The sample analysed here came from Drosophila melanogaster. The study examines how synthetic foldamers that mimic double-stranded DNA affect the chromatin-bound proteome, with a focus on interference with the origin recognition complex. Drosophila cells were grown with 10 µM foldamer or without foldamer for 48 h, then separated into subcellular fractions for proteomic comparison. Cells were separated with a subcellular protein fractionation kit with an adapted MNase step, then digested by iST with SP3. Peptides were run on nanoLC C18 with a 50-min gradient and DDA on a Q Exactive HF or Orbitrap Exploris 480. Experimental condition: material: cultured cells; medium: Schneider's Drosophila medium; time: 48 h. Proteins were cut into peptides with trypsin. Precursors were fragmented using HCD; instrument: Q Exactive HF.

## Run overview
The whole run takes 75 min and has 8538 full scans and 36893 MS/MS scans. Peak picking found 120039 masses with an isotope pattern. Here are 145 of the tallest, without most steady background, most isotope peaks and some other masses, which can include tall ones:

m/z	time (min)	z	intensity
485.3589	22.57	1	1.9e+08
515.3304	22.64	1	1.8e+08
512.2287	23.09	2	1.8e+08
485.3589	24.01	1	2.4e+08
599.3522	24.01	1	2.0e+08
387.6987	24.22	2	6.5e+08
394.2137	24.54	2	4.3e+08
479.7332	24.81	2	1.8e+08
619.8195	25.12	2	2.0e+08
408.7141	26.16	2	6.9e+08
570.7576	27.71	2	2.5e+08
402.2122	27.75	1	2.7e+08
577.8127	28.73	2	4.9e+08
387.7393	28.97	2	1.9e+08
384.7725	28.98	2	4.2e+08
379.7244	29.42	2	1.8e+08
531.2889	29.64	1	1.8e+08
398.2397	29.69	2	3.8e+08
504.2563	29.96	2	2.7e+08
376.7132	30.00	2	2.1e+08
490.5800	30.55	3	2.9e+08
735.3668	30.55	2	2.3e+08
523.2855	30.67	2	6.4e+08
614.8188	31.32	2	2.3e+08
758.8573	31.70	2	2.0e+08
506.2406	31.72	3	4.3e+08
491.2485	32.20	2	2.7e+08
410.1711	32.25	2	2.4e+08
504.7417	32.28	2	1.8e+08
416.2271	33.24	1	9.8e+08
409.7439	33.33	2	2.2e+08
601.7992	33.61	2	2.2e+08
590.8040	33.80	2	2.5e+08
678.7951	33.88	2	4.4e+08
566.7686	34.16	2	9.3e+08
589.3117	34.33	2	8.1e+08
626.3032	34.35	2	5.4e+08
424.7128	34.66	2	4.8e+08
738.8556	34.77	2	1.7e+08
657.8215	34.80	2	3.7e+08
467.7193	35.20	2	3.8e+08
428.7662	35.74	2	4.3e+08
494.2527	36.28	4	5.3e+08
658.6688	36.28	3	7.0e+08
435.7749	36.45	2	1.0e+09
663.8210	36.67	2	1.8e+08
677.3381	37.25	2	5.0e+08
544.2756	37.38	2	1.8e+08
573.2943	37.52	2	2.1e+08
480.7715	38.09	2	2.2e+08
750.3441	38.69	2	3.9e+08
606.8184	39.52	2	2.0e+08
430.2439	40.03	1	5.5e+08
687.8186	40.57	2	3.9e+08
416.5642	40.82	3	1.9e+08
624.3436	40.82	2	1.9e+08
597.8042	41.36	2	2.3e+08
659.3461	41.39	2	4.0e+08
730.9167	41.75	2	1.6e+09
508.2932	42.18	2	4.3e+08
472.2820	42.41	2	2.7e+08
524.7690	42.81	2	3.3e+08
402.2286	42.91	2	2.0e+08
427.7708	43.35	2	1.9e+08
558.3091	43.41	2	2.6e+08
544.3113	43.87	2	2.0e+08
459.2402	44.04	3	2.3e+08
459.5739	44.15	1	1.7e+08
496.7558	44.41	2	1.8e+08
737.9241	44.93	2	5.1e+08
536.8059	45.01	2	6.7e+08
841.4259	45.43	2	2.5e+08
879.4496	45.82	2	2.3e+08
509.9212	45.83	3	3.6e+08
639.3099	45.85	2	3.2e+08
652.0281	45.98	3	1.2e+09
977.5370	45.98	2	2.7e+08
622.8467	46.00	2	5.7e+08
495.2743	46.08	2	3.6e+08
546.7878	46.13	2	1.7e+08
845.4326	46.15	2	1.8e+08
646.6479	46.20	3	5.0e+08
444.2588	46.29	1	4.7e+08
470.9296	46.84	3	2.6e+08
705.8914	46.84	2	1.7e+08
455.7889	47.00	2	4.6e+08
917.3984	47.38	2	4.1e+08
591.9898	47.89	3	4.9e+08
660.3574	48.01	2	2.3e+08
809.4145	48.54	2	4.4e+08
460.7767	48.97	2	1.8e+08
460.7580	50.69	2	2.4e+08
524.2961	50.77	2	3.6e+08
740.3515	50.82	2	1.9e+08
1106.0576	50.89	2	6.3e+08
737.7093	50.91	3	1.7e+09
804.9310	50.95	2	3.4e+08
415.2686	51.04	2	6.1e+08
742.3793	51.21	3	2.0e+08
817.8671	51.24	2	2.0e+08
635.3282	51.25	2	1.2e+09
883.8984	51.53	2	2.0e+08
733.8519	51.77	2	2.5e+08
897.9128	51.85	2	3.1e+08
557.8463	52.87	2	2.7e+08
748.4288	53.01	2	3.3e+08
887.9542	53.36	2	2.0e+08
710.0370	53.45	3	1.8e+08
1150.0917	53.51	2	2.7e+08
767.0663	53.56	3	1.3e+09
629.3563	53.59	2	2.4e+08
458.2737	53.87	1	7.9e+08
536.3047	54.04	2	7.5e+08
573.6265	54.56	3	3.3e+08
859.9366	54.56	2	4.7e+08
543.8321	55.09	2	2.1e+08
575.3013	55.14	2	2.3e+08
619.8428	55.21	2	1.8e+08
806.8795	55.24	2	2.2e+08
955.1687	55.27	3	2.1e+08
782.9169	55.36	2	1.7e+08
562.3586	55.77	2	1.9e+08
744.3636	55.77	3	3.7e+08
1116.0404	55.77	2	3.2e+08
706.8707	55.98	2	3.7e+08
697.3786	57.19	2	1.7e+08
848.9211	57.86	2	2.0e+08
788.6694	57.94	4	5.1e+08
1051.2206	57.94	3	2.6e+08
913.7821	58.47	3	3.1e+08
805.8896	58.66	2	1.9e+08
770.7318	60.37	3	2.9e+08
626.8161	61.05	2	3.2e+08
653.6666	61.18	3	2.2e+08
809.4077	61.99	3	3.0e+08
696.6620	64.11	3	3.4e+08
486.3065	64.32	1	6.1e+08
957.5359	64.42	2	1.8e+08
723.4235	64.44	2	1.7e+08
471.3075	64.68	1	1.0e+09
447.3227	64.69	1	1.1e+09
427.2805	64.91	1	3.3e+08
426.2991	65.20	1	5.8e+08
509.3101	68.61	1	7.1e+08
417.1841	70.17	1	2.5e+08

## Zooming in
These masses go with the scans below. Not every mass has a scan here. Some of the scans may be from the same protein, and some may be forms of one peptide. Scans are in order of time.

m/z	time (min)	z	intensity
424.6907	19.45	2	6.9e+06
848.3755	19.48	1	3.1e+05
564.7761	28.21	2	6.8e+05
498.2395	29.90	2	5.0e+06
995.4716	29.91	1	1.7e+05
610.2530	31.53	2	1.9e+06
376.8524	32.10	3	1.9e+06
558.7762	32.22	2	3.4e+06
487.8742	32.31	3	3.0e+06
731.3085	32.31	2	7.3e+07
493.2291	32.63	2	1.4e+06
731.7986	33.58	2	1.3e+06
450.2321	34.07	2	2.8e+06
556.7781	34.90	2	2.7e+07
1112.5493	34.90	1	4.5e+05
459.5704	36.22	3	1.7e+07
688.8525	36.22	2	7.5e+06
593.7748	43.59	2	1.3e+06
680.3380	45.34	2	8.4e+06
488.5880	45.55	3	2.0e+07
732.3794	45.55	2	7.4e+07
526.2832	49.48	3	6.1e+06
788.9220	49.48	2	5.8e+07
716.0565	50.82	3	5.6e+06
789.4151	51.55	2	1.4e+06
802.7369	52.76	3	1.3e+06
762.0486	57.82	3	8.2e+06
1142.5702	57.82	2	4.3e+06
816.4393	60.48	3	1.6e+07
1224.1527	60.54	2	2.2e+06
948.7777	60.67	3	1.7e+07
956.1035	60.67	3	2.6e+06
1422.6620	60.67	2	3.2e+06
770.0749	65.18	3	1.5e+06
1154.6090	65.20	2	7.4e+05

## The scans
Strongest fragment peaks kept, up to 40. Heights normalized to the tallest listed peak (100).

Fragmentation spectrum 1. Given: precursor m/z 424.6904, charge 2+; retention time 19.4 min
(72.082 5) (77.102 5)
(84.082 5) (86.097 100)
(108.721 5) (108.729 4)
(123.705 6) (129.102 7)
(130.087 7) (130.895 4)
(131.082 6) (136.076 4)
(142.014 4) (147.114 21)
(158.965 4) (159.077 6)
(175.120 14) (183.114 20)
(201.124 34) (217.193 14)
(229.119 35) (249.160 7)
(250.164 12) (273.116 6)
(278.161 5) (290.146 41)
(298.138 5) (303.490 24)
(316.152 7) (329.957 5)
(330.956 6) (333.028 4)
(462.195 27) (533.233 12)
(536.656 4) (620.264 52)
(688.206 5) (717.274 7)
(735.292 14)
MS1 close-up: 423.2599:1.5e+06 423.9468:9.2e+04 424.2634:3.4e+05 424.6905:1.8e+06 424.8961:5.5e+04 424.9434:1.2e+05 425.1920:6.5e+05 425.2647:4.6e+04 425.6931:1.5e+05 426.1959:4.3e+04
Annotation: y1 +R (175.12), y2 +D (290.15), y4 +GD (462.20), y5 +A (533.23), y6 +S (620.26), y7 +D (735.29), b2 +LD (229.12), b3 +S (316.15), y7-H2O (717.27), b3-H2O (298.14), a2 (201.12), int SA-CO (131.08), int SA (159.08), Imm-L/I (86.10)
Call: LDSAGDDR
Match confidence: high
Runners-up: none found
Source protein: Adenylyl cyclase-associated protein (capt, Q9VPX6)

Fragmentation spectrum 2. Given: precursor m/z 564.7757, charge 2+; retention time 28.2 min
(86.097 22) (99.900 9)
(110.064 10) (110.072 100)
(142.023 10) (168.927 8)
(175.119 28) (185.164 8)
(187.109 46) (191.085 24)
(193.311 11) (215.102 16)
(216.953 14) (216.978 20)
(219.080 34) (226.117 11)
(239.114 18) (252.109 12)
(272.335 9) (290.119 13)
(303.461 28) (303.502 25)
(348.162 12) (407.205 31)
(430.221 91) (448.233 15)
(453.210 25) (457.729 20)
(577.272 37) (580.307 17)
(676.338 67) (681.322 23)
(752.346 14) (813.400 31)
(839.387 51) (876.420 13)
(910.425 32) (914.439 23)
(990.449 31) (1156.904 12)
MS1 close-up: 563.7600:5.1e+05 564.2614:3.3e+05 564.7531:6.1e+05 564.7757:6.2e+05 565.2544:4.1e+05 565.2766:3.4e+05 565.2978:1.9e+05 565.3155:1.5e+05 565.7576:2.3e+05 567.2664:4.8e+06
Annotation: y1 +R (175.12), y3 +W(ox)A (448.23), y4 +E (577.27), y5 +V (676.34), y6 +H (813.40), y6^2 (407.21), y7 +T (914.44), y7^2 (457.73), b2 +DV (215.10), b4 +TH (453.21), b6 +VE (681.32), y3-H2O (430.22), a2 (187.11), int TH (239.11), Imm-H (110.07)
Call: DVTHVEW(ox)AR
Match confidence: medium
Runners-up: none found
Source protein: Adenylyl cyclase-associated protein (capt, Q9VPX6), if the peptide is right

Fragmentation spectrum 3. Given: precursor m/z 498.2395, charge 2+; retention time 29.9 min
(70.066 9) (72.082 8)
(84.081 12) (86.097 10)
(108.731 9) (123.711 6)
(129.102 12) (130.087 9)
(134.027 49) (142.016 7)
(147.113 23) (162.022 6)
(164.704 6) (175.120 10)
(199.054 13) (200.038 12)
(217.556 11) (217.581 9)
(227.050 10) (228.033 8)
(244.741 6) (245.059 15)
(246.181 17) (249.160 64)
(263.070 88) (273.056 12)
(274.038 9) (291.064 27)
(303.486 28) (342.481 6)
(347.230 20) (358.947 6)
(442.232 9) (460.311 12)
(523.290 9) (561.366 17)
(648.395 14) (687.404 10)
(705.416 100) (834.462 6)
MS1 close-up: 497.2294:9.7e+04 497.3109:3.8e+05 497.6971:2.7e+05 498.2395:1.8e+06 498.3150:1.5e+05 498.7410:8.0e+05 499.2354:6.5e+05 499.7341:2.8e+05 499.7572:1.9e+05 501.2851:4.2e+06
Annotation: y1 +K (147.11), y2 +V (246.18), y3 +T (347.23), y4 +L (460.31), y5 +T (561.37), y6 +S (648.40), y7 +G (705.42), y8 +E (834.46), b2 +C[+58.0055]E (291.06), y1-H2O (129.10), y1-NH3 (130.09), y7-H2O (687.40), b2-H2O (273.06), a1 (134.03), a2 (263.07), Imm-V (72.08), Imm-K-NH3 (84.08), Imm-L/I (86.10)
Call: C[+58.0055]EGSTLTVK
Match confidence: fairly high
Runners-up: none found
Source protein: Adenylyl cyclase-associated protein (capt, Q9VPX6)

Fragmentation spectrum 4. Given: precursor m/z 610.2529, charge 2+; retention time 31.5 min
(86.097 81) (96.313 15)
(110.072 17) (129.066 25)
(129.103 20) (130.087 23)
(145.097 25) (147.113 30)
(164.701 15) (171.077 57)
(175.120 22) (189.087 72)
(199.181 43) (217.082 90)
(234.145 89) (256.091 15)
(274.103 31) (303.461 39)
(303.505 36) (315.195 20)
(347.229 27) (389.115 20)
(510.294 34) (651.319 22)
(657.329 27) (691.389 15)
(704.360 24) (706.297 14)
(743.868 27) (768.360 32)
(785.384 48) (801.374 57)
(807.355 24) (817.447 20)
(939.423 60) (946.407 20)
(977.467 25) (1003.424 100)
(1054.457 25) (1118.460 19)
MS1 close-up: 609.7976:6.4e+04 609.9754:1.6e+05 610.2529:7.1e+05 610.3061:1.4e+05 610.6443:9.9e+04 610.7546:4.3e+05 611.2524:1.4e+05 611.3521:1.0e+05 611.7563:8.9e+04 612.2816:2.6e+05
Annotation: y1 +K (147.11), y2 +S (234.15), y3 +L (347.23), y4 +Y (510.29), y5 +M[+15.9949] (657.33), y6 +Q (785.38), y7 +C[+58.0055] (946.41), y8 +G (1003.42), y9 +D (1118.46), b2 +TD (217.08), b3 +G (274.10), y1-H2O (129.10), y1-NH3 (130.09), y6-NH3 (768.36), y8-CH4SO (939.42), y9-CH4SO (1054.46), b3-H2O (256.09), a2 (189.09), Imm-L/I (86.10)
Call: TDGC[+58.0055]QM[+15.9949]YLSK
Match confidence: fairly high
Runners-up: none found
Source protein: Adenylyl cyclase-associated protein (capt, Q9VPX6)

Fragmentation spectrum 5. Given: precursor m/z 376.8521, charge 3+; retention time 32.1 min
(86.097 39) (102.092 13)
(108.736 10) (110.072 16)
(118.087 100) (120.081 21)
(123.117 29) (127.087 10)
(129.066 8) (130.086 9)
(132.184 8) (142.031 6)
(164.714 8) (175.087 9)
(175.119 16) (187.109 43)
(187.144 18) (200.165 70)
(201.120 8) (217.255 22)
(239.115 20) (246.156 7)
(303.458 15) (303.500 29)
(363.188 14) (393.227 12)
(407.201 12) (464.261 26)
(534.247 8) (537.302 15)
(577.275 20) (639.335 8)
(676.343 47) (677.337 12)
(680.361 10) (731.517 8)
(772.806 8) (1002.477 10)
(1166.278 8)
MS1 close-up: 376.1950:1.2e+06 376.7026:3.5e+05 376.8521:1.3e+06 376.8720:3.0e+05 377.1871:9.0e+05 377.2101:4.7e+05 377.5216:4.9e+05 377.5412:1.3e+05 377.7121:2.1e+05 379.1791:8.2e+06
Annotation: y1 +R (175.12), y2 +A (246.16), y4 +EW(ox) (577.28), y5 +V (676.34), y6^2 +H (407.20), a2 (187.11), Imm-H (110.07)
Call: DVTHVEW(ox)AR
Match confidence: medium
Runners-up: none found
Source protein: Adenylyl cyclase-associated protein (capt, Q9VPX6), if the peptide is right

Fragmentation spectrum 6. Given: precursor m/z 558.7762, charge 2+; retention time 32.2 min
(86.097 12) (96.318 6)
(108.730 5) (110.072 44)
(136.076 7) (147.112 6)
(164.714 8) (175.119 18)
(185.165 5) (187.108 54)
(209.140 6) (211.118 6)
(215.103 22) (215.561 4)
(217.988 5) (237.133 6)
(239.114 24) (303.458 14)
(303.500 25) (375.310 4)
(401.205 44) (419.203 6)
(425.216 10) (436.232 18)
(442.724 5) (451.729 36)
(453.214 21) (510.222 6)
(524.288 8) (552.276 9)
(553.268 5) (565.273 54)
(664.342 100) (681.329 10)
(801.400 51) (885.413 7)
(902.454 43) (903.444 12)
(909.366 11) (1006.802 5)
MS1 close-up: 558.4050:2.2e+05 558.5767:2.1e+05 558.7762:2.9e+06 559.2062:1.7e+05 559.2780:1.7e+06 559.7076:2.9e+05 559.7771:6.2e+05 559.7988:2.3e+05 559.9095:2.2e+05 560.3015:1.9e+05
Annotation: y1 +R (175.12), y3 +W(kyn)A (436.23), y4 +E (565.27), y5 +V (664.34), y6 +H (801.40), y6^2 (401.21), y7 +T (902.45), y7^2 (451.73), b2 +DV (215.10), b4 +TH (453.21), b5 +V (552.28), b6 +E (681.33), y3-NH3 (419.20), y7-NH3 (885.41), y7-H2O^2 (442.72), a2 (187.11), a4 (425.22), a5 (524.29), int HV-CO (209.14), int TH-CO (211.12), int HV (237.13), int TH (239.11), Imm-H (110.07)
Call: DVTHVEW(kyn)AR
Match confidence: fairly high
Runners-up: none found
Source protein: Adenylyl cyclase-associated protein (capt, Q9VPX6)

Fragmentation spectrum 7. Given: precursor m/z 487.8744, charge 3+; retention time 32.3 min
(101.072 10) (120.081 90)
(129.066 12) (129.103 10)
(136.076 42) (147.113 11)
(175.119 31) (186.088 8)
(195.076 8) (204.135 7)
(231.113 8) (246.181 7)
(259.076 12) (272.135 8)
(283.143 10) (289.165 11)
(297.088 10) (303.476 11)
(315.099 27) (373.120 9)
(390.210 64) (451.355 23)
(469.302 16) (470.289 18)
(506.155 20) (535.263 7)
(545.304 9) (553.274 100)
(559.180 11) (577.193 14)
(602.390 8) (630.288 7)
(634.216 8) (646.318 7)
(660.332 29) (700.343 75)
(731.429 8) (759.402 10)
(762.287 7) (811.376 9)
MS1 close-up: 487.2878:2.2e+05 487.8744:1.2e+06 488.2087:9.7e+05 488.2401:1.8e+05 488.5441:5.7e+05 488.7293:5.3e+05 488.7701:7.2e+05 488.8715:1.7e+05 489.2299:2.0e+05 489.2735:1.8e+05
Annotation: y1 +R (175.12), y2 +N (289.17), y3 +T (390.21), y4 +Y (553.27), y5 +F (700.34), b4 (506.16), b5 +A (577.19), b6 +G (634.22), y2-NH3 (272.14), y4-H2O (535.26), y6-NH3 (811.38), b2-H2O (259.08), b3-H2O (373.12), b5-H2O (559.18), int AG (129.07), int GQ (186.09), Imm-Q (101.07), Imm-F (120.08), Imm-Y (136.08)
Call: EM(ox)NDAGQFYTNR
Match confidence: high
Runners-up: none found
Source protein: Adenylyl cyclase-associated protein (capt, Q9VPX6)

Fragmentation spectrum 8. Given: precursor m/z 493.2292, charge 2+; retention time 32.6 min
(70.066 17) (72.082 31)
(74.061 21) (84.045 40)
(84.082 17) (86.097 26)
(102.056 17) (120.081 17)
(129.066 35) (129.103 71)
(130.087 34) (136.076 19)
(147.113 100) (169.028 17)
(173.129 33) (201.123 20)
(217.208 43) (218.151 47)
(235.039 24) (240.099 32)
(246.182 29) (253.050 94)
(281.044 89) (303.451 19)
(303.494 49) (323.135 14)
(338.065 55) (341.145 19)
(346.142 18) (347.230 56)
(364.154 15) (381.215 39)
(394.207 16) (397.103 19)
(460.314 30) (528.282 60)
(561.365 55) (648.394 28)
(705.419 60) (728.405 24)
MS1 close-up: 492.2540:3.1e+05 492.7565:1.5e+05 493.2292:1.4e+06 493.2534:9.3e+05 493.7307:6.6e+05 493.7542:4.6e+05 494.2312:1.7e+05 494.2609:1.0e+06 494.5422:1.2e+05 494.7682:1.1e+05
Annotation: y1 +K (147.11), y2 +V (246.18), y3 +T (347.23), y4 +L (460.31), y5 +T (561.37), y6 +S (648.39), y7 +G (705.42), b2 +C[+47.9847]E (281.04), b3 +G (338.07), y1-H2O (129.10), y1-NH3 (130.09), a2 (253.05), int TV-CO (173.13), int TV (201.12), Imm-V (72.08), Imm-T (74.06), Imm-E-H2O (84.05), Imm-K-NH3 (84.08), Imm-L/I (86.10), Imm-E (102.06)
Call: C[+47.9847]EGSTLTVK
Match confidence: low
Runners-up: none found
Source protein: Adenylyl cyclase-associated protein (capt, Q9VPX6), if the peptide is right

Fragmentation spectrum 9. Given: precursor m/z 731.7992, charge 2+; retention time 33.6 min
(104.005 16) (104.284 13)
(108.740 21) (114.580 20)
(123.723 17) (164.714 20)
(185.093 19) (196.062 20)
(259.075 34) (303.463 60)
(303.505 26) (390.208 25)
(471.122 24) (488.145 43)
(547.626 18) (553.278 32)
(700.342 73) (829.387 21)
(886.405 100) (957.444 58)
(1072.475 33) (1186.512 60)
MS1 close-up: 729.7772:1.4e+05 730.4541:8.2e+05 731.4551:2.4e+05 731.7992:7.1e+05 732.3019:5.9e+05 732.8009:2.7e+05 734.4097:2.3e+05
Compared with scan 7, this peptide measures about 0.98 Da heavier. Shared peaks include scan 7's y3, y4 and y5.
Annotation: y3 +TNR (390.21), y4 +Y (553.28), y5 +F (700.34), y6 +Q(deam) (829.39), y7 +G (886.41), y8 +A (957.44), y9 +D (1072.48), y10 +N (1186.51), b2-H2O (259.08), b4-H2O (488.15)
Call: EM(ox)NDAGQ(deam)FYTNR
Match confidence: high
Runners-up: none found
Source protein: Adenylyl cyclase-associated protein (capt, Q9VPX6)

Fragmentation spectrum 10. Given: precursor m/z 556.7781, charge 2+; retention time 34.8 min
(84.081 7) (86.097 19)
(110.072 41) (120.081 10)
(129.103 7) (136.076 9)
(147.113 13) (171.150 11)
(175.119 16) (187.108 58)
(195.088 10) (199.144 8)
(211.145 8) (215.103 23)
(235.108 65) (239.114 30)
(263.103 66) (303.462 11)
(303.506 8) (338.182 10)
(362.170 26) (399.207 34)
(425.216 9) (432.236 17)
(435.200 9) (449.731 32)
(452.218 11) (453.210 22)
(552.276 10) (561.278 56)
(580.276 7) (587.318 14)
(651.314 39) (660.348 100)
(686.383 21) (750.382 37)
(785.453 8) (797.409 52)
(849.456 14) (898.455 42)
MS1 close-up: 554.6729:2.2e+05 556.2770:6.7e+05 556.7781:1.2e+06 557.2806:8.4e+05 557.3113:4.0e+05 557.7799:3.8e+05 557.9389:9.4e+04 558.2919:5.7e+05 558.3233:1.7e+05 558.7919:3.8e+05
Against scan 6, this peptide measures about 4.00 Da lighter. Shared peaks include that scan's b2, b4, b5 and y1. Shifted by that mass, divided by the ion's charge: that scan's y3 to 432.24, y4 to 561.28, y5 to 660.35, y6 to 797.41, y6^2 to 399.21.
Annotation: y1 +R (175.12), y3 +WA (432.24), y4 +E (561.28), y5 +V (660.35), y6 +H (797.41), y6^2 (399.21), y7 +T (898.46), y7^2 (449.73), b2 +DV (215.10), b4 +TH (453.21), b5 +V (552.28), b4-H2O (435.20), a2 (187.11), a4 (425.22), int TH (239.11), int VTH (338.18), Imm-H (110.07)
Call: DVTHVEWAR
Match confidence: high
Runners-up: none found
Source protein: Adenylyl cyclase-associated protein (capt, Q9VPX6)

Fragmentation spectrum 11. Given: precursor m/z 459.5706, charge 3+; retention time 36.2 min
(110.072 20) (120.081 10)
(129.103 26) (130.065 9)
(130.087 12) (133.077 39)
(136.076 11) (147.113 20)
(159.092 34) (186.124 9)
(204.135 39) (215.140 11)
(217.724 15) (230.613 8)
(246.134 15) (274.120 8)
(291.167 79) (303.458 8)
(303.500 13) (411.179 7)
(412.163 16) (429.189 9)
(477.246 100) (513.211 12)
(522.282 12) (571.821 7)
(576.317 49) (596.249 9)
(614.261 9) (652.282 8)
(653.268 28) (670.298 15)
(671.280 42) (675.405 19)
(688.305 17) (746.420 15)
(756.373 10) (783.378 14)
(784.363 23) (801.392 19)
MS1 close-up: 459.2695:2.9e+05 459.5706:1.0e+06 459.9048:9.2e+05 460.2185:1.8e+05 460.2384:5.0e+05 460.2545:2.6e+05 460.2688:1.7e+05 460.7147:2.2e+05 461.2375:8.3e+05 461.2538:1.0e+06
Annotation: y1 +K (147.11), y2 +G (204.14), y3 +S (291.17), y4 +W (477.25), y5 +V (576.32), y7 +GL (746.42), b3 +QYH (429.19), b6 +TTG (688.31), b7 +L (801.39), y1-H2O (129.10), y1-NH3 (130.09), y2-H2O (186.12), y4-NH3^2 (230.61), b2-H2O (274.12), b3-H2O (411.18), b3-NH3 (412.16), b4-NH3 (513.21), b5-NH3 (614.26), b6-H2O (670.30), b6-NH3 (671.28), b7-H2O (783.38), b7-NH3 (784.36), Imm-H (110.07), Imm-Y (136.08), Imm-W (159.09)
Call: QYHTTGLVWSGK
Match confidence: high
Runners-up: none found
Source protein: Adenylyl cyclase-associated protein (capt, Q9VPX6)

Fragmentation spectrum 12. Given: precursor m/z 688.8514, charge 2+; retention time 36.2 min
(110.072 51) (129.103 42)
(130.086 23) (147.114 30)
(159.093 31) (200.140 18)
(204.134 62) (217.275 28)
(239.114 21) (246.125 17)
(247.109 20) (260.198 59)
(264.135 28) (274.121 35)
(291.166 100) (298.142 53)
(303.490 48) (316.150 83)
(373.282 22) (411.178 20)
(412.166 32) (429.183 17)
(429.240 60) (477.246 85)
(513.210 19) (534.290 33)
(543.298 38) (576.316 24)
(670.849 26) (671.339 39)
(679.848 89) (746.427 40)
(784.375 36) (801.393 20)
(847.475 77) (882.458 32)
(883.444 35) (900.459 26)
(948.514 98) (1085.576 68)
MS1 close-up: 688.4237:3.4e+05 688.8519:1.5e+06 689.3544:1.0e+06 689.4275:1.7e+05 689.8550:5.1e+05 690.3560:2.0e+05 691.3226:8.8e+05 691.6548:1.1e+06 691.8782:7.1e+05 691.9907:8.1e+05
Same neutral mass as scan 11, in a different charge state and at about the same time. Recurring here: scan 11's b3, b7, y1, y2, y3, y4, y5 and y7.
Annotation: y1 +K (147.11), y2 +G (204.13), y3 +S (291.17), y4 +W (477.25), y5 +V (576.32), y7 +GL (746.43), y8 +T (847.48), y9 +T (948.51), y10 +H (1085.58), y10^2 (543.30), b3 +QYH (429.18), b7 (801.39), b8 +V (900.46), y1-H2O (129.10), y1-NH3 (130.09), y10-H2O^2 (534.29), b2-H2O (274.12), b3-H2O (411.18), b3-NH3 (412.17), b4-NH3 (513.21), b7-NH3 (784.38), b8-H2O (882.46), b8-NH3 (883.44), a2 (264.14), p-H2O^2 (679.85), int HT (239.11), Imm-H (110.07), Imm-W (159.09)
Call: QYHTTGLVWSGK
Match confidence: high
Runners-up: none found
Source protein: Adenylyl cyclase-associated protein (capt, Q9VPX6)

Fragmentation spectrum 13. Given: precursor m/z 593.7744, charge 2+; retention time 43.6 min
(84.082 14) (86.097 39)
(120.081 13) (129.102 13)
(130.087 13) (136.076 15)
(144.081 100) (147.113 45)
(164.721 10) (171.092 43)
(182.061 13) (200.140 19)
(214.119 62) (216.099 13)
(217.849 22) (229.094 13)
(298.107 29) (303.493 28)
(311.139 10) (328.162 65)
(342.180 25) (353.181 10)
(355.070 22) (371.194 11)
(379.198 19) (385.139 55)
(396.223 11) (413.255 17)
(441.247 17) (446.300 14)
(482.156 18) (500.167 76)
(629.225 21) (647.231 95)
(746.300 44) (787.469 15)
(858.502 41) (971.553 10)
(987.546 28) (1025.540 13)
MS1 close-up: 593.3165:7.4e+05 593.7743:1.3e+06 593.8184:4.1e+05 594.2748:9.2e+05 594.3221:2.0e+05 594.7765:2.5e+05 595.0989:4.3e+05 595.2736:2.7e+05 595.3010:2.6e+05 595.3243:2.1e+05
Annotation: y1 +K (147.11), y2 +C[+47.9847] (298.11), y3 +S (385.14), y4 +D (500.17), y5 +F (647.23), y6 +V (746.30), b2 +VN (214.12), b3 +N (328.16), b4 +I (441.25), y1-H2O (129.10), y1-NH3 (130.09), y4-H2O (482.16), y5-H2O (629.23), b3-NH3 (311.14), int NN (229.09), int NNI (342.18), Imm-K-NH3 (84.08), Imm-L/I (86.10), Imm-F (120.08)
Call: VNNIVFDSC[+47.9847]K
Match confidence: low
Runners-up: none found
Source protein: Adenylyl cyclase-associated protein (capt, Q9VPX6), if the peptide is right

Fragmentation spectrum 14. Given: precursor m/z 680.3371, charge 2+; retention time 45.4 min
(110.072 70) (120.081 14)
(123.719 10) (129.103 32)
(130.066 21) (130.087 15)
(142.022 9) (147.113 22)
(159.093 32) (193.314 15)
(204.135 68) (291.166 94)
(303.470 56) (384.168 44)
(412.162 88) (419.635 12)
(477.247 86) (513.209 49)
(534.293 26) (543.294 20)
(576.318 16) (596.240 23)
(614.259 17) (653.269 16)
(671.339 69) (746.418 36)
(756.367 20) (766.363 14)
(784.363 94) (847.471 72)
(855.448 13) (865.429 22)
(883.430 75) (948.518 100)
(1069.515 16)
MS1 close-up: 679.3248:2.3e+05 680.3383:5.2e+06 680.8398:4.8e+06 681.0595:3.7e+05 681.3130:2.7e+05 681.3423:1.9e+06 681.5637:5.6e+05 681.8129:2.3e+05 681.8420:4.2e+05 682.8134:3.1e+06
Relative to scan 12, this peptide measures about 17.03 Da lighter. Shared peaks include scan 12's y2, y3, y4, y5, y7, y8, y9 and y10^2. Moved by the same mass: that scan's b3 to 412.16, b7 to 784.36, b8 to 883.43.
Annotation: y1 +K (147.11), y2 +G (204.14), y3 +S (291.17), y4 +W (477.25), y5 +V (576.32), y7 +GL (746.42), y8 +T (847.47), y9 +T (948.52), y10^2 +H (543.29), b3 +(pyro)-QYH (412.16), b4 +T (513.21), b5 +T (614.26), b7 +GL (784.36), b8 +V (883.43), b9 +W (1069.52), y1-H2O (129.10), y1-NH3 (130.09), y10-H2O^2 (534.29), b5-H2O (596.24), b6-H2O (653.27), b7-H2O (766.36), b8-H2O (865.43), a3 (384.17), a7 (756.37), p-H2O^2 (671.34), Imm-H (110.07), Imm-W (159.09)
Call: (pyro)-QYHTTGLVWSGK
Match confidence: high
Runners-up: none found
Source protein: Adenylyl cyclase-associated protein (capt, Q9VPX6)

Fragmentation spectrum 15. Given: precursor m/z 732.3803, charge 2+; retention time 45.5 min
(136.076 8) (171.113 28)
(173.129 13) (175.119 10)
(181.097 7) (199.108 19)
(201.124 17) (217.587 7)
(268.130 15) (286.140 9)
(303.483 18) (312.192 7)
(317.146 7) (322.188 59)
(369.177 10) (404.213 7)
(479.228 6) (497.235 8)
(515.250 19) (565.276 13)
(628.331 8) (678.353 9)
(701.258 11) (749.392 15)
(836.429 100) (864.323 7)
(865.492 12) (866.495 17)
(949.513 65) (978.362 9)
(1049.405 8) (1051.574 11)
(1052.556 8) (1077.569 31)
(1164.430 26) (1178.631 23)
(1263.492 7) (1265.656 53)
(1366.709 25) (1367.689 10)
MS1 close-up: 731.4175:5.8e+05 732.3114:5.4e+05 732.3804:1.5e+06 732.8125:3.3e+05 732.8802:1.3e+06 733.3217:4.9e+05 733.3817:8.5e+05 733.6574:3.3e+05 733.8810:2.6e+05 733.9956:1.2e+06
Annotation: y1 +R (175.12), y2 +F (322.19), y4 +QD (565.28), y5 +I (678.35), y6 +A (749.39), y7 +S (836.43), y8 +I (949.51), y9 +Q (1077.57), y10 +T (1178.63), y11 +S (1265.66), y12 +T (1366.71), b2 +PT (199.11), b3 +S (286.14), b5 +TQ (515.25), b6 +I (628.33), b2-H2O (181.10), b3-H2O (268.13), b4-H2O (369.18), b5-H2O (497.24), a2 (171.11), int IS-CO (173.13), int IS (201.12), int STQ (317.15)
Call: PTSTQISAIQDFR
Match confidence: high
Runners-up: none found
Source protein: Adenylyl cyclase-associated protein (capt, Q9VPX6)

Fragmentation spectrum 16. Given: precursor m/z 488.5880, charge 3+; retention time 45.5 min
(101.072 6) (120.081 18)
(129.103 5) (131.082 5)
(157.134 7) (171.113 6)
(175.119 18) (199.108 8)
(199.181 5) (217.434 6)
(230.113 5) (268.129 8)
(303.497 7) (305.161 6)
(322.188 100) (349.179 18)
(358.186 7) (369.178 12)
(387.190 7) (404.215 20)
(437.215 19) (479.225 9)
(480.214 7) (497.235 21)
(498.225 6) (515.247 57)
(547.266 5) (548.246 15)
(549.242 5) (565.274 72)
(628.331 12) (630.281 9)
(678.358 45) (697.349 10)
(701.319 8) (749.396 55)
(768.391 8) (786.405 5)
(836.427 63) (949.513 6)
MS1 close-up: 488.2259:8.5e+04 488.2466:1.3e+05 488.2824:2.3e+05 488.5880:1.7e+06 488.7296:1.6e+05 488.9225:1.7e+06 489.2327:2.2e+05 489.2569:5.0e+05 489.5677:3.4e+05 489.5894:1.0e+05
Same neutral mass as scan 15, at another charge and at about the same time. Recurring here: that scan's b6, y1, y2, y4, y5, y6, y7 and y8.
Annotation: y1 +R (175.12), y2 +F (322.19), y3 +D (437.22), y4 +Q (565.27), y5 +I (678.36), y6 +A (749.40), y7 +S (836.43), y8 +I (949.51), b2 +PT (199.11), b4 +ST (387.19), b5 +Q (515.25), b6 +I (628.33), b8 +SA (786.41), y2-NH3 (305.16), y4-H2O (547.27), y4-NH3 (548.25), b3-H2O (268.13), b4-H2O (369.18), b5-H2O (497.24), b5-NH3 (498.23), b7-H2O (697.35), b8-H2O (768.39), a2 (171.11), int TQ (230.11), Imm-Q (101.07), Imm-F (120.08)
Call: PTSTQISAIQDFR
Match confidence: high
Runners-up: none found
Source protein: Adenylyl cyclase-associated protein (capt, Q9VPX6)

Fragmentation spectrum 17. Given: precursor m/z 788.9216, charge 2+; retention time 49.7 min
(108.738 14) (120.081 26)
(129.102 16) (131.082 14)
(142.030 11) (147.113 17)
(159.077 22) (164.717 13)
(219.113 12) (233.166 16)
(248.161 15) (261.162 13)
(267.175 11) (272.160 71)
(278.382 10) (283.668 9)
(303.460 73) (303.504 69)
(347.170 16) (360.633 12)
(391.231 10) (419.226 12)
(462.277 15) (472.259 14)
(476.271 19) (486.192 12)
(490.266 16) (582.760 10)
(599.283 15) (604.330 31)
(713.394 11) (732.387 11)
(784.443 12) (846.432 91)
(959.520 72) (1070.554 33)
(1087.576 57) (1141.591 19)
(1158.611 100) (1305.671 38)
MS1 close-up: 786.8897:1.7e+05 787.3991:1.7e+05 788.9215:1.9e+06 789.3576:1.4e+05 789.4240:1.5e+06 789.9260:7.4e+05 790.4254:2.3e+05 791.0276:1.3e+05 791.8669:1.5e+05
Annotation: y1 +K (147.11), y2 +T (248.16), y4 +DI (476.27), y6 +GA (604.33), y7 +Q (732.39), y8 +N (846.43), y9 +I (959.52), y10 +Q (1087.58), y11 +A (1158.61), y12 +F (1305.67), b2 +SA (159.08), b3 +L (272.16), b4 +F (419.23), b5 +A (490.27), y1-H2O (129.10), y10-NH3 (1070.55), y11-NH3 (1141.59), b5-H2O (472.26), b7-H2O (713.39), a2 (131.08), a4 (391.23), int FA (219.11), int LF-CO (233.17), int LF (261.16), int FAQ (347.17), Imm-F (120.08)
Call: SALFAQINQGADITK
Match confidence: high
Runners-up: none found
Source protein: Adenylyl cyclase-associated protein (capt, Q9VPX6)

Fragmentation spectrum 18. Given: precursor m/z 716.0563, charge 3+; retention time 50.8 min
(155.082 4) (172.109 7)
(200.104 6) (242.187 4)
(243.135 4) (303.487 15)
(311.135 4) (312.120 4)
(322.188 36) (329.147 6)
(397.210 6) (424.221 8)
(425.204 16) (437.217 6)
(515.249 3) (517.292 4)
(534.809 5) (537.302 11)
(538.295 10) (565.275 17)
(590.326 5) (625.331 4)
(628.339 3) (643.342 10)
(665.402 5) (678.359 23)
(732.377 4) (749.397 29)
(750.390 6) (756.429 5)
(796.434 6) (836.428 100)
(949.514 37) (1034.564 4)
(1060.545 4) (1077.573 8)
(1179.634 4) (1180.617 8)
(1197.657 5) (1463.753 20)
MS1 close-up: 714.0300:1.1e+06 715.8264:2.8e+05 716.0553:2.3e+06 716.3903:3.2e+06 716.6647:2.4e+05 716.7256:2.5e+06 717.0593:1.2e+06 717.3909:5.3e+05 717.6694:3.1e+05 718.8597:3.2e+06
Against scan 15, this peptide measures about 682.40 Da heavier. The peaks in common include scan 15's y2, y4, y5, y6, y7, y8 and y9. Moved by the same mass: that scan's b5 to 1197.66 (b11 here).
Annotation: y2 +FR (322.19), y3 +D (437.22), y4 +Q (565.28), y5 +I (678.36), y6 +A (749.40), y7 +S (836.43), y8 +I (949.51), y9 +Q (1077.57), y13 (1463.75), y13^2 (732.38), y14^2 +K (796.43), b2 +QA (200.10), b3 +E (329.15), b11 (1197.66), y9-NH3 (1060.55), b3-H2O (311.14), b3-NH3 (312.12), b4-H2O (424.22), b4-NH3 (425.20), b5-H2O (537.30), b5-NH3 (538.30), b6-H2O (665.40), b11-H2O (1179.63), b11-NH3 (1180.62), b11-H2O^2 (590.33), a2 (172.11), int LK (242.19), int EL (243.14), int PTSTQ (515.25)
Call: QAELLKPTSTQISAIQDFR
Match confidence: high
Runners-up: none found
Source protein: Adenylyl cyclase-associated protein (capt, Q9VPX6)

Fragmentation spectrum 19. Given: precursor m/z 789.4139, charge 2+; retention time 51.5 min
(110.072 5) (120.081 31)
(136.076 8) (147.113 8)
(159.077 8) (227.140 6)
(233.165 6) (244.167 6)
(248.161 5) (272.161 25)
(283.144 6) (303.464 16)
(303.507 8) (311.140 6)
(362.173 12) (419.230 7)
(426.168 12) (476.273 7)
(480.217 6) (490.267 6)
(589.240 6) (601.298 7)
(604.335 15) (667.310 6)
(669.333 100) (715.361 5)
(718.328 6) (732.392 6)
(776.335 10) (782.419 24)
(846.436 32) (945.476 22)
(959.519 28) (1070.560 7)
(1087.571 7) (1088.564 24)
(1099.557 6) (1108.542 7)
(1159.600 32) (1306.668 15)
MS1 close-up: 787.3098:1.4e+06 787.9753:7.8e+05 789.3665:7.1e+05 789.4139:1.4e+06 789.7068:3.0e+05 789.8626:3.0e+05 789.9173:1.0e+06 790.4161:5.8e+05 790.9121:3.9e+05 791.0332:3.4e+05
Against scan 17, the neutral mass is about 0.98 Da heavier. Recurring here: scan 17's b3, b4, b5, y1, y2, y4, y6 and y9. Moved by the same mass: scan 17's y10 to 1088.56, y11 to 1159.60, y12 to 1306.67.
Annotation: y1 +K (147.11), y2 +T (248.16), y4 +DI (476.27), y6 +GA (604.34), y9 +INQ (959.52), y10 +Q(deam) (1088.56), y11 +A (1159.60), y12 +F (1306.67), b2 +SA (159.08), b3 +L (272.16), b4 +F (419.23), b5 +A (490.27), b7 +Q(deam)I (732.39), b8 +N (846.44), y10-H2O (1070.56), b6-H2O (601.30), a3 (244.17), Imm-F (120.08)
Call: SALFAQ(deam)INQGADITK
Match confidence: high
Runners-up: none found
Source protein: Adenylyl cyclase-associated protein (capt, Q9VPX6)

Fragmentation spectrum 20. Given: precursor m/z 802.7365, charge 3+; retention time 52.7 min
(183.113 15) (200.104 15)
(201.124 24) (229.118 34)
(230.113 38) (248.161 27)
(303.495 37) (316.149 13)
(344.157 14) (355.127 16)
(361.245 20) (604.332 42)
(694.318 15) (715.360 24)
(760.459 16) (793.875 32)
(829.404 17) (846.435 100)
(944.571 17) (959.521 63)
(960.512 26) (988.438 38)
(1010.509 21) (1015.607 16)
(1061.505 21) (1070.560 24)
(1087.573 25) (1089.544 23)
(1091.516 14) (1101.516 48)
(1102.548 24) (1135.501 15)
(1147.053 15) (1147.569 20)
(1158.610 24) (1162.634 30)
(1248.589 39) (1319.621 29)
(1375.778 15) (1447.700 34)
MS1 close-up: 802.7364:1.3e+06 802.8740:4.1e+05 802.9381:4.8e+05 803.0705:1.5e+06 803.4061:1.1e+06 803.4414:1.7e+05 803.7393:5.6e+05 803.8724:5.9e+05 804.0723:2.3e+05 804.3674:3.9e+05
Relative to scan 17, the neutral mass is about 829.36 Da heavier. The peaks in common include scan 17's y2, y6, y8, y9, y10 and y11. Moved by the same mass: that scan's b2 to 988.44 (b10 here), b3 to 1101.52 (b11 here), b4 to 1248.59 (b12 here), b5 to 1319.62 (b13 here).
Annotation: y2 +TK (248.16), y3 +I (361.25), y6 +GAD (604.33), y8 +NQ (846.44), y9 +I (959.52), y10 +Q (1087.57), y11 +A (1158.61), y19^2 (1010.51), y21^2 +SA (1089.54), y22^2 +D (1147.05), b2 +LD (229.12), b3 +S (316.15), b10 (988.44), b11 +L (1101.52), b12 +F (1248.59), b13 +A (1319.62), b14 +Q (1447.70), y7-NH3 (715.36), y8-NH3 (829.40), y10-NH3 (1070.56), a2 (201.12), int AQ (200.10)
Call: LDSAGDDRSALFAQINQGADITK
Match confidence: high
Runners-up: none found
Source protein: Adenylyl cyclase-associated protein (capt, Q9VPX6)

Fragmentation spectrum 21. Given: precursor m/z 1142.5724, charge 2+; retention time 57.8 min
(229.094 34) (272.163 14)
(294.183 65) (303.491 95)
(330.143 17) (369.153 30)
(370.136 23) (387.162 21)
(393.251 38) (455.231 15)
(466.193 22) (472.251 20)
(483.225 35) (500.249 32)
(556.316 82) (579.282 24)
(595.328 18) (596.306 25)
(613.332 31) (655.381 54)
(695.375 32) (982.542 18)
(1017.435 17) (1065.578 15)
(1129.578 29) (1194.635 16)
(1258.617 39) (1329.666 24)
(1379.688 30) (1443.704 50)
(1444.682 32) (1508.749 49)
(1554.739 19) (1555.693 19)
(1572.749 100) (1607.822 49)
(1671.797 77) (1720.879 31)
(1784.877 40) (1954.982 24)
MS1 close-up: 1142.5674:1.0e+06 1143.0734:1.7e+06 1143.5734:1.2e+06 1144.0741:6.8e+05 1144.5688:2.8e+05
Annotation: y2 +FK (294.18), y3 +V (393.25), y4 +Y (556.32), y5 +V (655.38), y8 +NNV (982.54), y9 +M(ox) (1129.58), y10 +E (1258.62), y11 +A (1329.67), y12 +N (1443.70), y13 +E (1572.75), y14 +V (1671.80), y15 +L (1784.88), y17 +GL (1954.98), b2 +NN (229.09), b3 +T (330.14), b4 +G (387.16), b5 +L (500.25), b6 +L (613.33), y9-CH4SO (1065.58), y13-CH4SO (1508.75), y13-H2O (1554.74), y13-NH3 (1555.69), y14-CH4SO (1607.82), b4-H2O (369.15), b4-NH3 (370.14), b5-NH3 (483.23), b6-H2O (595.33), b6-NH3 (596.31), b7-NH3 (695.38), a5 (472.25), int TGL (272.16)
Call: NNTGLLVENAEM(ox)NNVVYVFK
Match confidence: high
Runners-up: none found
Source protein: Adenylyl cyclase-associated protein (capt, Q9VPX6)

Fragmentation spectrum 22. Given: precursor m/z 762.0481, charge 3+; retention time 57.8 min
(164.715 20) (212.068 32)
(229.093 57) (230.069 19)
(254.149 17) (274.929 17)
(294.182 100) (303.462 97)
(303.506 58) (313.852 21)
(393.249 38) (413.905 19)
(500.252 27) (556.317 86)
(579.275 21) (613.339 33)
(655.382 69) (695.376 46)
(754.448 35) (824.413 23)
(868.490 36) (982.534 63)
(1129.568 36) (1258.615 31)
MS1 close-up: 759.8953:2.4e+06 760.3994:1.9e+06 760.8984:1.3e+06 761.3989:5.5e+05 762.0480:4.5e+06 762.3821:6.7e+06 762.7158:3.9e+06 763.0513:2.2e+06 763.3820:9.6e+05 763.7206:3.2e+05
Same neutral mass as scan 21, in a different charge state and at about the same time. Shared peaks include scan 21's b6, y2, y3, y4, y5, y8, y9 and y10.
Annotation: y2 +FK (294.18), y3 +V (393.25), y4 +Y (556.32), y5 +V (655.38), y6 +V (754.45), y7 +N (868.49), y8 +N (982.53), y9 +M(ox) (1129.57), y10 +E (1258.62), b2 +NN (229.09), b5 +TGL (500.25), b6 +L (613.34), b2-NH3 (212.07), b7-NH3 (695.38), b8-NH3 (824.41)
Call: NNTGLLVENAEM(ox)NNVVYVFK
Match confidence: high
Runners-up: none found
Source protein: Adenylyl cyclase-associated protein (capt, Q9VPX6)

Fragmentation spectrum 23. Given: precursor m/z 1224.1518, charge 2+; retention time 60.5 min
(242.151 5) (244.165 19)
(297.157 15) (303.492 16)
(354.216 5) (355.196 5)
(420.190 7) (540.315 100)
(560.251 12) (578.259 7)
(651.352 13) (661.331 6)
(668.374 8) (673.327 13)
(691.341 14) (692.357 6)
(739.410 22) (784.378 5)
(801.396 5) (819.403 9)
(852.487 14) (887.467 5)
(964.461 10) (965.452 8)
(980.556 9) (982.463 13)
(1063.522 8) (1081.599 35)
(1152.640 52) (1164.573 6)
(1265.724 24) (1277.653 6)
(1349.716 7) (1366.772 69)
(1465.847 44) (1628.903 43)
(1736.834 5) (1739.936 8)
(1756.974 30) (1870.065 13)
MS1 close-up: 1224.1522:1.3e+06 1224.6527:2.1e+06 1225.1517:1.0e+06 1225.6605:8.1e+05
Annotation: y2 +PK (244.17), y5 +PAQ (540.32), y6 +Q (668.37), y7 +A (739.41), y8 +I (852.49), y9 +Q (980.56), y10 +T (1081.60), y11 +A (1152.64), y12 +L (1265.72), y13 +T (1366.77), y14 +V (1465.85), y15 +Y (1628.90), y16 +Q (1756.97), y17 +L (1870.07), b6 (578.26), b7 +L (691.34), b8 +Q (819.40), b9 +Y (982.46), y3-H2O (354.22), y3-NH3 (355.20), y6-NH3 (651.35), y16-NH3 (1739.94), b6-H2O (560.25), b7-H2O (673.33), b8-H2O (801.40), b9-H2O (964.46), b10-H2O (1063.52), b11-H2O (1164.57), b12-H2O (1277.65), int QL (242.15), int AQP (297.16), int FGSQ (420.19)
Call: SAFGSQLQYVTLATQIAQPAQPK
Match confidence: high
Runners-up: none found
Source protein: Adenylyl cyclase-associated protein (capt, Q9VPX6)

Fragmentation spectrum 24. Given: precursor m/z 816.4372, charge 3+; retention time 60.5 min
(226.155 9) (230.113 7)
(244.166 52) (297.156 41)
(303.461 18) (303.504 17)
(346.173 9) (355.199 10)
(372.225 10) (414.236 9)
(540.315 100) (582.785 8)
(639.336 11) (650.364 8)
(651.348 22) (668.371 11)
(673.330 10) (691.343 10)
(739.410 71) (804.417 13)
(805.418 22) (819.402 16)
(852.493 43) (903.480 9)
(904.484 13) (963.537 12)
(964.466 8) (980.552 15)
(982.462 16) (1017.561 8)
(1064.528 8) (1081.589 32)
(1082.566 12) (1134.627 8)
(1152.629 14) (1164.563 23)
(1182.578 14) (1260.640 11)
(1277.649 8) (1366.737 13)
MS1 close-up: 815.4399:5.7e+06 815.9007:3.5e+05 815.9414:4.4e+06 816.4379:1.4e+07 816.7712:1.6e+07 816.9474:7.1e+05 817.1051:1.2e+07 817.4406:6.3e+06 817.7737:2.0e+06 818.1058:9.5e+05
Same neutral mass as scan 23, at another charge and at about the same time. Shared peaks include scan 23's y2, y5, y6, y7, y8, y9, y10 and y11.
Annotation: y2 +PK (244.17), y3 +Q (372.23), y5 +PA (540.32), y6 +Q (668.37), y7 +A (739.41), y8 +I (852.49), y9 +Q (980.55), y10 +T (1081.59), y11 +A (1152.63), b7 (691.34), b8 +Q (819.40), b9 +Y (982.46), b11 +VT (1182.58), y2-H2O (226.16), y3-NH3 (355.20), y6-NH3 (651.35), y9-NH3 (963.54), y11-H2O (1134.63), b7-H2O (673.33), b11-H2O (1164.56), b12-H2O (1277.65), int TQ (230.11), int AQP (297.16), int LATQ (414.24)
Call: SAFGSQLQYVTLATQIAQPAQPK
Match confidence: high
Runners-up: none found
Source protein: Adenylyl cyclase-associated protein (capt, Q9VPX6)

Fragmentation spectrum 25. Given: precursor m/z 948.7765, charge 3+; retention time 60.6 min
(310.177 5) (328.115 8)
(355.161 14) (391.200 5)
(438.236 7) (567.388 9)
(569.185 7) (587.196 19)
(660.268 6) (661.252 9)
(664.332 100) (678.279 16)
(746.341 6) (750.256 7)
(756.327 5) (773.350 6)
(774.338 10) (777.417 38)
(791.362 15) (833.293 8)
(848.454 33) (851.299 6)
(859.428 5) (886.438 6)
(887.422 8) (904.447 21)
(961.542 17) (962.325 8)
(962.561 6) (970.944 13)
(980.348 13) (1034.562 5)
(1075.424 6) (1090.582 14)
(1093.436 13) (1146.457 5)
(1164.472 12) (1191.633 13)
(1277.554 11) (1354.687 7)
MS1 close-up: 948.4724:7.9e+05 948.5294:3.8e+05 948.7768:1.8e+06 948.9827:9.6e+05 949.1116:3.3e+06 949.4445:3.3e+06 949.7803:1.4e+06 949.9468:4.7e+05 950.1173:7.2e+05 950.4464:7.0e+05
Annotation: y2 +YK (310.18), y3 +Q (438.24), y5 +PE (664.33), y6 +L (777.42), y7 +A (848.45), y8 +L (961.54), y9 +E (1090.58), y10 +T (1191.63), y11 +Y (1354.69), y17^2 (970.94), b6 (678.28), b7 +L (791.36), b8 +L (904.45), b6-H2O (660.27), b6-NH3 (661.25), b7-H2O (773.35), b7-NH3 (774.34), b8-H2O (886.44), b8-NH3 (887.42), int PDD (328.12), int PEQ (355.16), int PDDSGD (587.20)
Call: SSEM(ox)NILLPDDSGDYTELALPEQYK
Match confidence: high
Runners-up: none found
Source protein: Adenylyl cyclase-associated protein (capt, Q9VPX6)

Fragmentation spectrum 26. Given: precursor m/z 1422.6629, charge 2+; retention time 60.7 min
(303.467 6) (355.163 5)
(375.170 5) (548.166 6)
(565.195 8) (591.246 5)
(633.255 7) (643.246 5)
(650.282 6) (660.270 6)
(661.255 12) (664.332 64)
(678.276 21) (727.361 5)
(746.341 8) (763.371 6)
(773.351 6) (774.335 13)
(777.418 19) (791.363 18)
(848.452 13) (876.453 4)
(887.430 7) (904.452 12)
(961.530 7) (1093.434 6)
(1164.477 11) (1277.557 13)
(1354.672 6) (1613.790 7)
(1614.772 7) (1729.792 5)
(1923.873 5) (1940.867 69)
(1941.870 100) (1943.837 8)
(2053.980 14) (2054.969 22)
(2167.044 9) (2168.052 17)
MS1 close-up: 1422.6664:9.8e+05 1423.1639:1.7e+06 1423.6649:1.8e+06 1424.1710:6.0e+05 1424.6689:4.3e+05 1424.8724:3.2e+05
The same neutral mass as scan 25, at another charge and at about the same time. The peaks in common include scan 25's b6, b7, b8, y5, y6, y7, y8 and y11.
Annotation: y5 (664.33), y6 +L (777.42), y7 +A (848.45), y8 +L (961.53), y11 +YTE (1354.67), y14 +SGD (1613.79), y17 +PDD (1940.87), y18 +L (2053.98), y19 +L (2167.04), b5 (565.20), b6 +I (678.28), b7 +L (791.36), b8 +L (904.45), y17-NH3 (1923.87), b5-NH3 (548.17), b6-H2O (660.27), b6-NH3 (661.26), b7-CH4SO (727.36), b7-H2O (773.35), b7-NH3 (774.34), b8-NH3 (887.43), a6 (650.28), a7 (763.37), a8 (876.45), int PEQ (355.16), int M(ox)NI (375.17), y17 M+1 (1941.87), y18 M+1 (2054.97), y19 M+1 (2168.05)
Call: SSEM(ox)NILLPDDSGDYTELALPEQYK
Match confidence: fairly high
Runners-up: none found
Source protein: Adenylyl cyclase-associated protein (capt, Q9VPX6)

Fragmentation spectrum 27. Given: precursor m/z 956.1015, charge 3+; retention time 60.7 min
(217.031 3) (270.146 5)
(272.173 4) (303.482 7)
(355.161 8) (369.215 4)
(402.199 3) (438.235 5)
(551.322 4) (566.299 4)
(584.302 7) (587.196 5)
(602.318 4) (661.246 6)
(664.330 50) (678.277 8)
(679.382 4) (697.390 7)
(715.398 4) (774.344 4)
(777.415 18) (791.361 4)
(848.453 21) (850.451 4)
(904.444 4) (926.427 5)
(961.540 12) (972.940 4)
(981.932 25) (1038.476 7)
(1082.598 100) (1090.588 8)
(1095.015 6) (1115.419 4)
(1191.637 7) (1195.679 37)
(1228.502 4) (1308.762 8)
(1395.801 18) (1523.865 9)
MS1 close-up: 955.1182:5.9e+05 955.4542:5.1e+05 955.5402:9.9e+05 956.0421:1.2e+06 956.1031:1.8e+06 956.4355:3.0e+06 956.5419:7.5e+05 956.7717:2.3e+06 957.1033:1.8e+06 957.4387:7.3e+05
Annotation: y3 +QYK (438.24), y5 +PE (664.33), y6 +L (777.42), y7 +A (848.45), y8 +L (961.54), y9 +E (1090.59), y10 +T (1191.64), y17^2 (981.93), y18^2 +L (1038.48), y19^2 +L (1095.02), b6 (678.28), b7 +L (791.36), b8 +L (904.44), b6-NH3 (661.25), int PEQ (355.16)
Call: SSEM(ox)NILLPDDSGDYTELALPEQYK with a sodium ion in place of a proton (+21.982 Da); the site is not settled
Match confidence: low
Runners-up: none found
Source protein: Adenylyl cyclase-associated protein (capt, Q9VPX6), if the peptide is right

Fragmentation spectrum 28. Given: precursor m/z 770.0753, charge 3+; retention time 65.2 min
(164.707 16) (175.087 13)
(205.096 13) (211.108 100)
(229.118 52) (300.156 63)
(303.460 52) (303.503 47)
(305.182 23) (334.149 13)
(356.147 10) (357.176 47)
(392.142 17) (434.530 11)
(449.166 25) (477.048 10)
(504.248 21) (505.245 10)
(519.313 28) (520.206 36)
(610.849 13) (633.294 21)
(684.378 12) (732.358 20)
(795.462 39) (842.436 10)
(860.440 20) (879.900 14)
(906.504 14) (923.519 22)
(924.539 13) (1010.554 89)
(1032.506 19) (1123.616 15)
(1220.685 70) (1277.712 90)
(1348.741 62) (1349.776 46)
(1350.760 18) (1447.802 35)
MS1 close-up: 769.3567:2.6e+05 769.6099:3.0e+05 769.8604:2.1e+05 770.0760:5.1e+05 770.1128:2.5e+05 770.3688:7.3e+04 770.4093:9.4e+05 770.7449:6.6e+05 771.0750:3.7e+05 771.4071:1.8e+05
Annotation: y3 +SAK (305.18), y5 +TL (519.31), y7 +YL (795.46), y8 +Q (923.52), y9 +S (1010.55), y11 +PL (1220.69), y11^2 (610.85), y12 +G (1277.71), y13 +A (1348.74), y14 +V (1447.80), b2 +(ac)-SV (229.12), b3 +A (300.16), b4 +G (357.18), b5 +F (504.25), b6 +E (633.29), y8-NH3 (906.50), b2-H2O (211.11), int GF (205.10), int FED (392.14), int GFED (449.17)
Call: (ac)-SVAGFEDIVAGPLSQYLTLSAK
Match confidence: high
Runners-up: none found
Source protein: Adenylyl cyclase-associated protein (capt, Q9VPX6)

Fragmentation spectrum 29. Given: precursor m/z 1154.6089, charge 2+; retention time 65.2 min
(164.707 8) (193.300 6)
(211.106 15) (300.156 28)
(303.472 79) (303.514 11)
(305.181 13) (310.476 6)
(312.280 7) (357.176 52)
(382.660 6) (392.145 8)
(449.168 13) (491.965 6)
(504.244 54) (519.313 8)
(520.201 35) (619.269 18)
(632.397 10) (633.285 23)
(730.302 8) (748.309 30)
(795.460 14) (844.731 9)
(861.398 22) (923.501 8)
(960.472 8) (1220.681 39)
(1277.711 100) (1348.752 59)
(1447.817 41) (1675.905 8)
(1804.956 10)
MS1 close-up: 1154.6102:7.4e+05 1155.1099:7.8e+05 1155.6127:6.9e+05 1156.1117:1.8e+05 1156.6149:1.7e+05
The same neutral mass as scan 28, in a different charge state and at about the same time. Recurring here: that scan's b6, y3, y5, y7, y11, y12, y13 and y14.
Annotation: y3 +SAK (305.18), y5 +TL (519.31), y6 +L (632.40), y7 +Y (795.46), y11 (1220.68), y12 +G (1277.71), y13 +A (1348.75), y14 +V (1447.82), y16 +DI (1675.91), y17 +E (1804.96), b3 +(ac)-SVA (300.16), b4 +G (357.18), b5 +F (504.24), b6 +E (633.29), b7 +D (748.31), b8 +I (861.40), b9 +V (960.47), b2-H2O (211.11), b7-H2O (730.30), int FED (392.15), int GFED (449.17)
Call: (ac)-SVAGFEDIVAGPLSQYLTLSAK
Match confidence: high
Runners-up: none found
Source protein: Adenylyl cyclase-associated protein (capt, Q9VPX6)

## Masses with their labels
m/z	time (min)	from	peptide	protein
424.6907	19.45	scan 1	LDSAGDDR	capt
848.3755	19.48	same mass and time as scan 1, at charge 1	LDSAGDDR	capt
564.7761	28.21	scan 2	DVTHVEW(ox)AR (uncertain)	capt, if the peptide is right
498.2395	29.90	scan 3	C[+58.0055]EGSTLTVK	capt
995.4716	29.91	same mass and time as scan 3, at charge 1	C[+58.0055]EGSTLTVK	capt
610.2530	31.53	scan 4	TDGC[+58.0055]QM[+15.9949]YLSK	capt
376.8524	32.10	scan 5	DVTHVEW(ox)AR (uncertain)	capt, if the peptide is right
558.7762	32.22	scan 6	DVTHVEW(kyn)AR	capt
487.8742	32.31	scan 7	EM(ox)NDAGQFYTNR	capt
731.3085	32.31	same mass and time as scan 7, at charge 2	EM(ox)NDAGQFYTNR	capt
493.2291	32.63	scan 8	C[+47.9847]EGSTLTVK (only a guess)	capt, if the peptide is right
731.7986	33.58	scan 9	EM(ox)NDAGQ(deam)FYTNR	capt
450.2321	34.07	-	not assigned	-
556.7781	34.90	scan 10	DVTHVEWAR	capt
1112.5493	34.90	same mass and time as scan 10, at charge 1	DVTHVEWAR	capt
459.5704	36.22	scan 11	QYHTTGLVWSGK	capt
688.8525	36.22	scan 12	QYHTTGLVWSGK	capt
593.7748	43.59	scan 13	VNNIVFDSC[+47.9847]K (only a guess)	capt, if the peptide is right
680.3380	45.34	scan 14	(pyro)-QYHTTGLVWSGK	capt
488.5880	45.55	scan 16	PTSTQISAIQDFR	capt
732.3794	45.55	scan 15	PTSTQISAIQDFR	capt
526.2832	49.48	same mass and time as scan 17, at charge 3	SALFAQINQGADITK	capt
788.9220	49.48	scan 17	SALFAQINQGADITK	capt
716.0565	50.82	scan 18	QAELLKPTSTQISAIQDFR	capt
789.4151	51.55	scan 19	SALFAQ(deam)INQGADITK	capt
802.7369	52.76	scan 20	LDSAGDDRSALFAQINQGADITK	capt
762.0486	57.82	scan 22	NNTGLLVENAEM(ox)NNVVYVFK	capt
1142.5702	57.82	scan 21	NNTGLLVENAEM(ox)NNVVYVFK	capt
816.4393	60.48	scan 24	SAFGSQLQYVTLATQIAQPAQPK	capt
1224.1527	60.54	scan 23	SAFGSQLQYVTLATQIAQPAQPK	capt
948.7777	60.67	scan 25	SSEM(ox)NILLPDDSGDYTELALPEQYK	capt
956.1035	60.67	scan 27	SSEM(ox)NILLPDDSGDYTELALPEQYK plus a sodium ion in place of a proton (+21.982 Da), site not determined (only a guess)	capt, if the peptide is right
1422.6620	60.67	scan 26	SSEM(ox)NILLPDDSGDYTELALPEQYK	capt
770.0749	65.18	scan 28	(ac)-SVAGFEDIVAGPLSQYLTLSAK	capt
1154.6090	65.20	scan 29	(ac)-SVAGFEDIVAGPLSQYLTLSAK	capt

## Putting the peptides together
- Scans 1, 3, 4, 6, 7, 9, 10, 11, 12, 14, 15, 16, 17, 18, 19, 20, 21, 22, 23, 24, 25, 26, 28 and 29: 14 peptides of Adenylyl cyclase-associated protein (capt, Q9VPX6). These scans cover residues 361-382, 396-437, 474-485, 494-502, 517-528, 559-581, 644-672, 721-730 and 742-766 of its 783 residues. Scans 2, 5, 8, 13 and 27 may belong here too.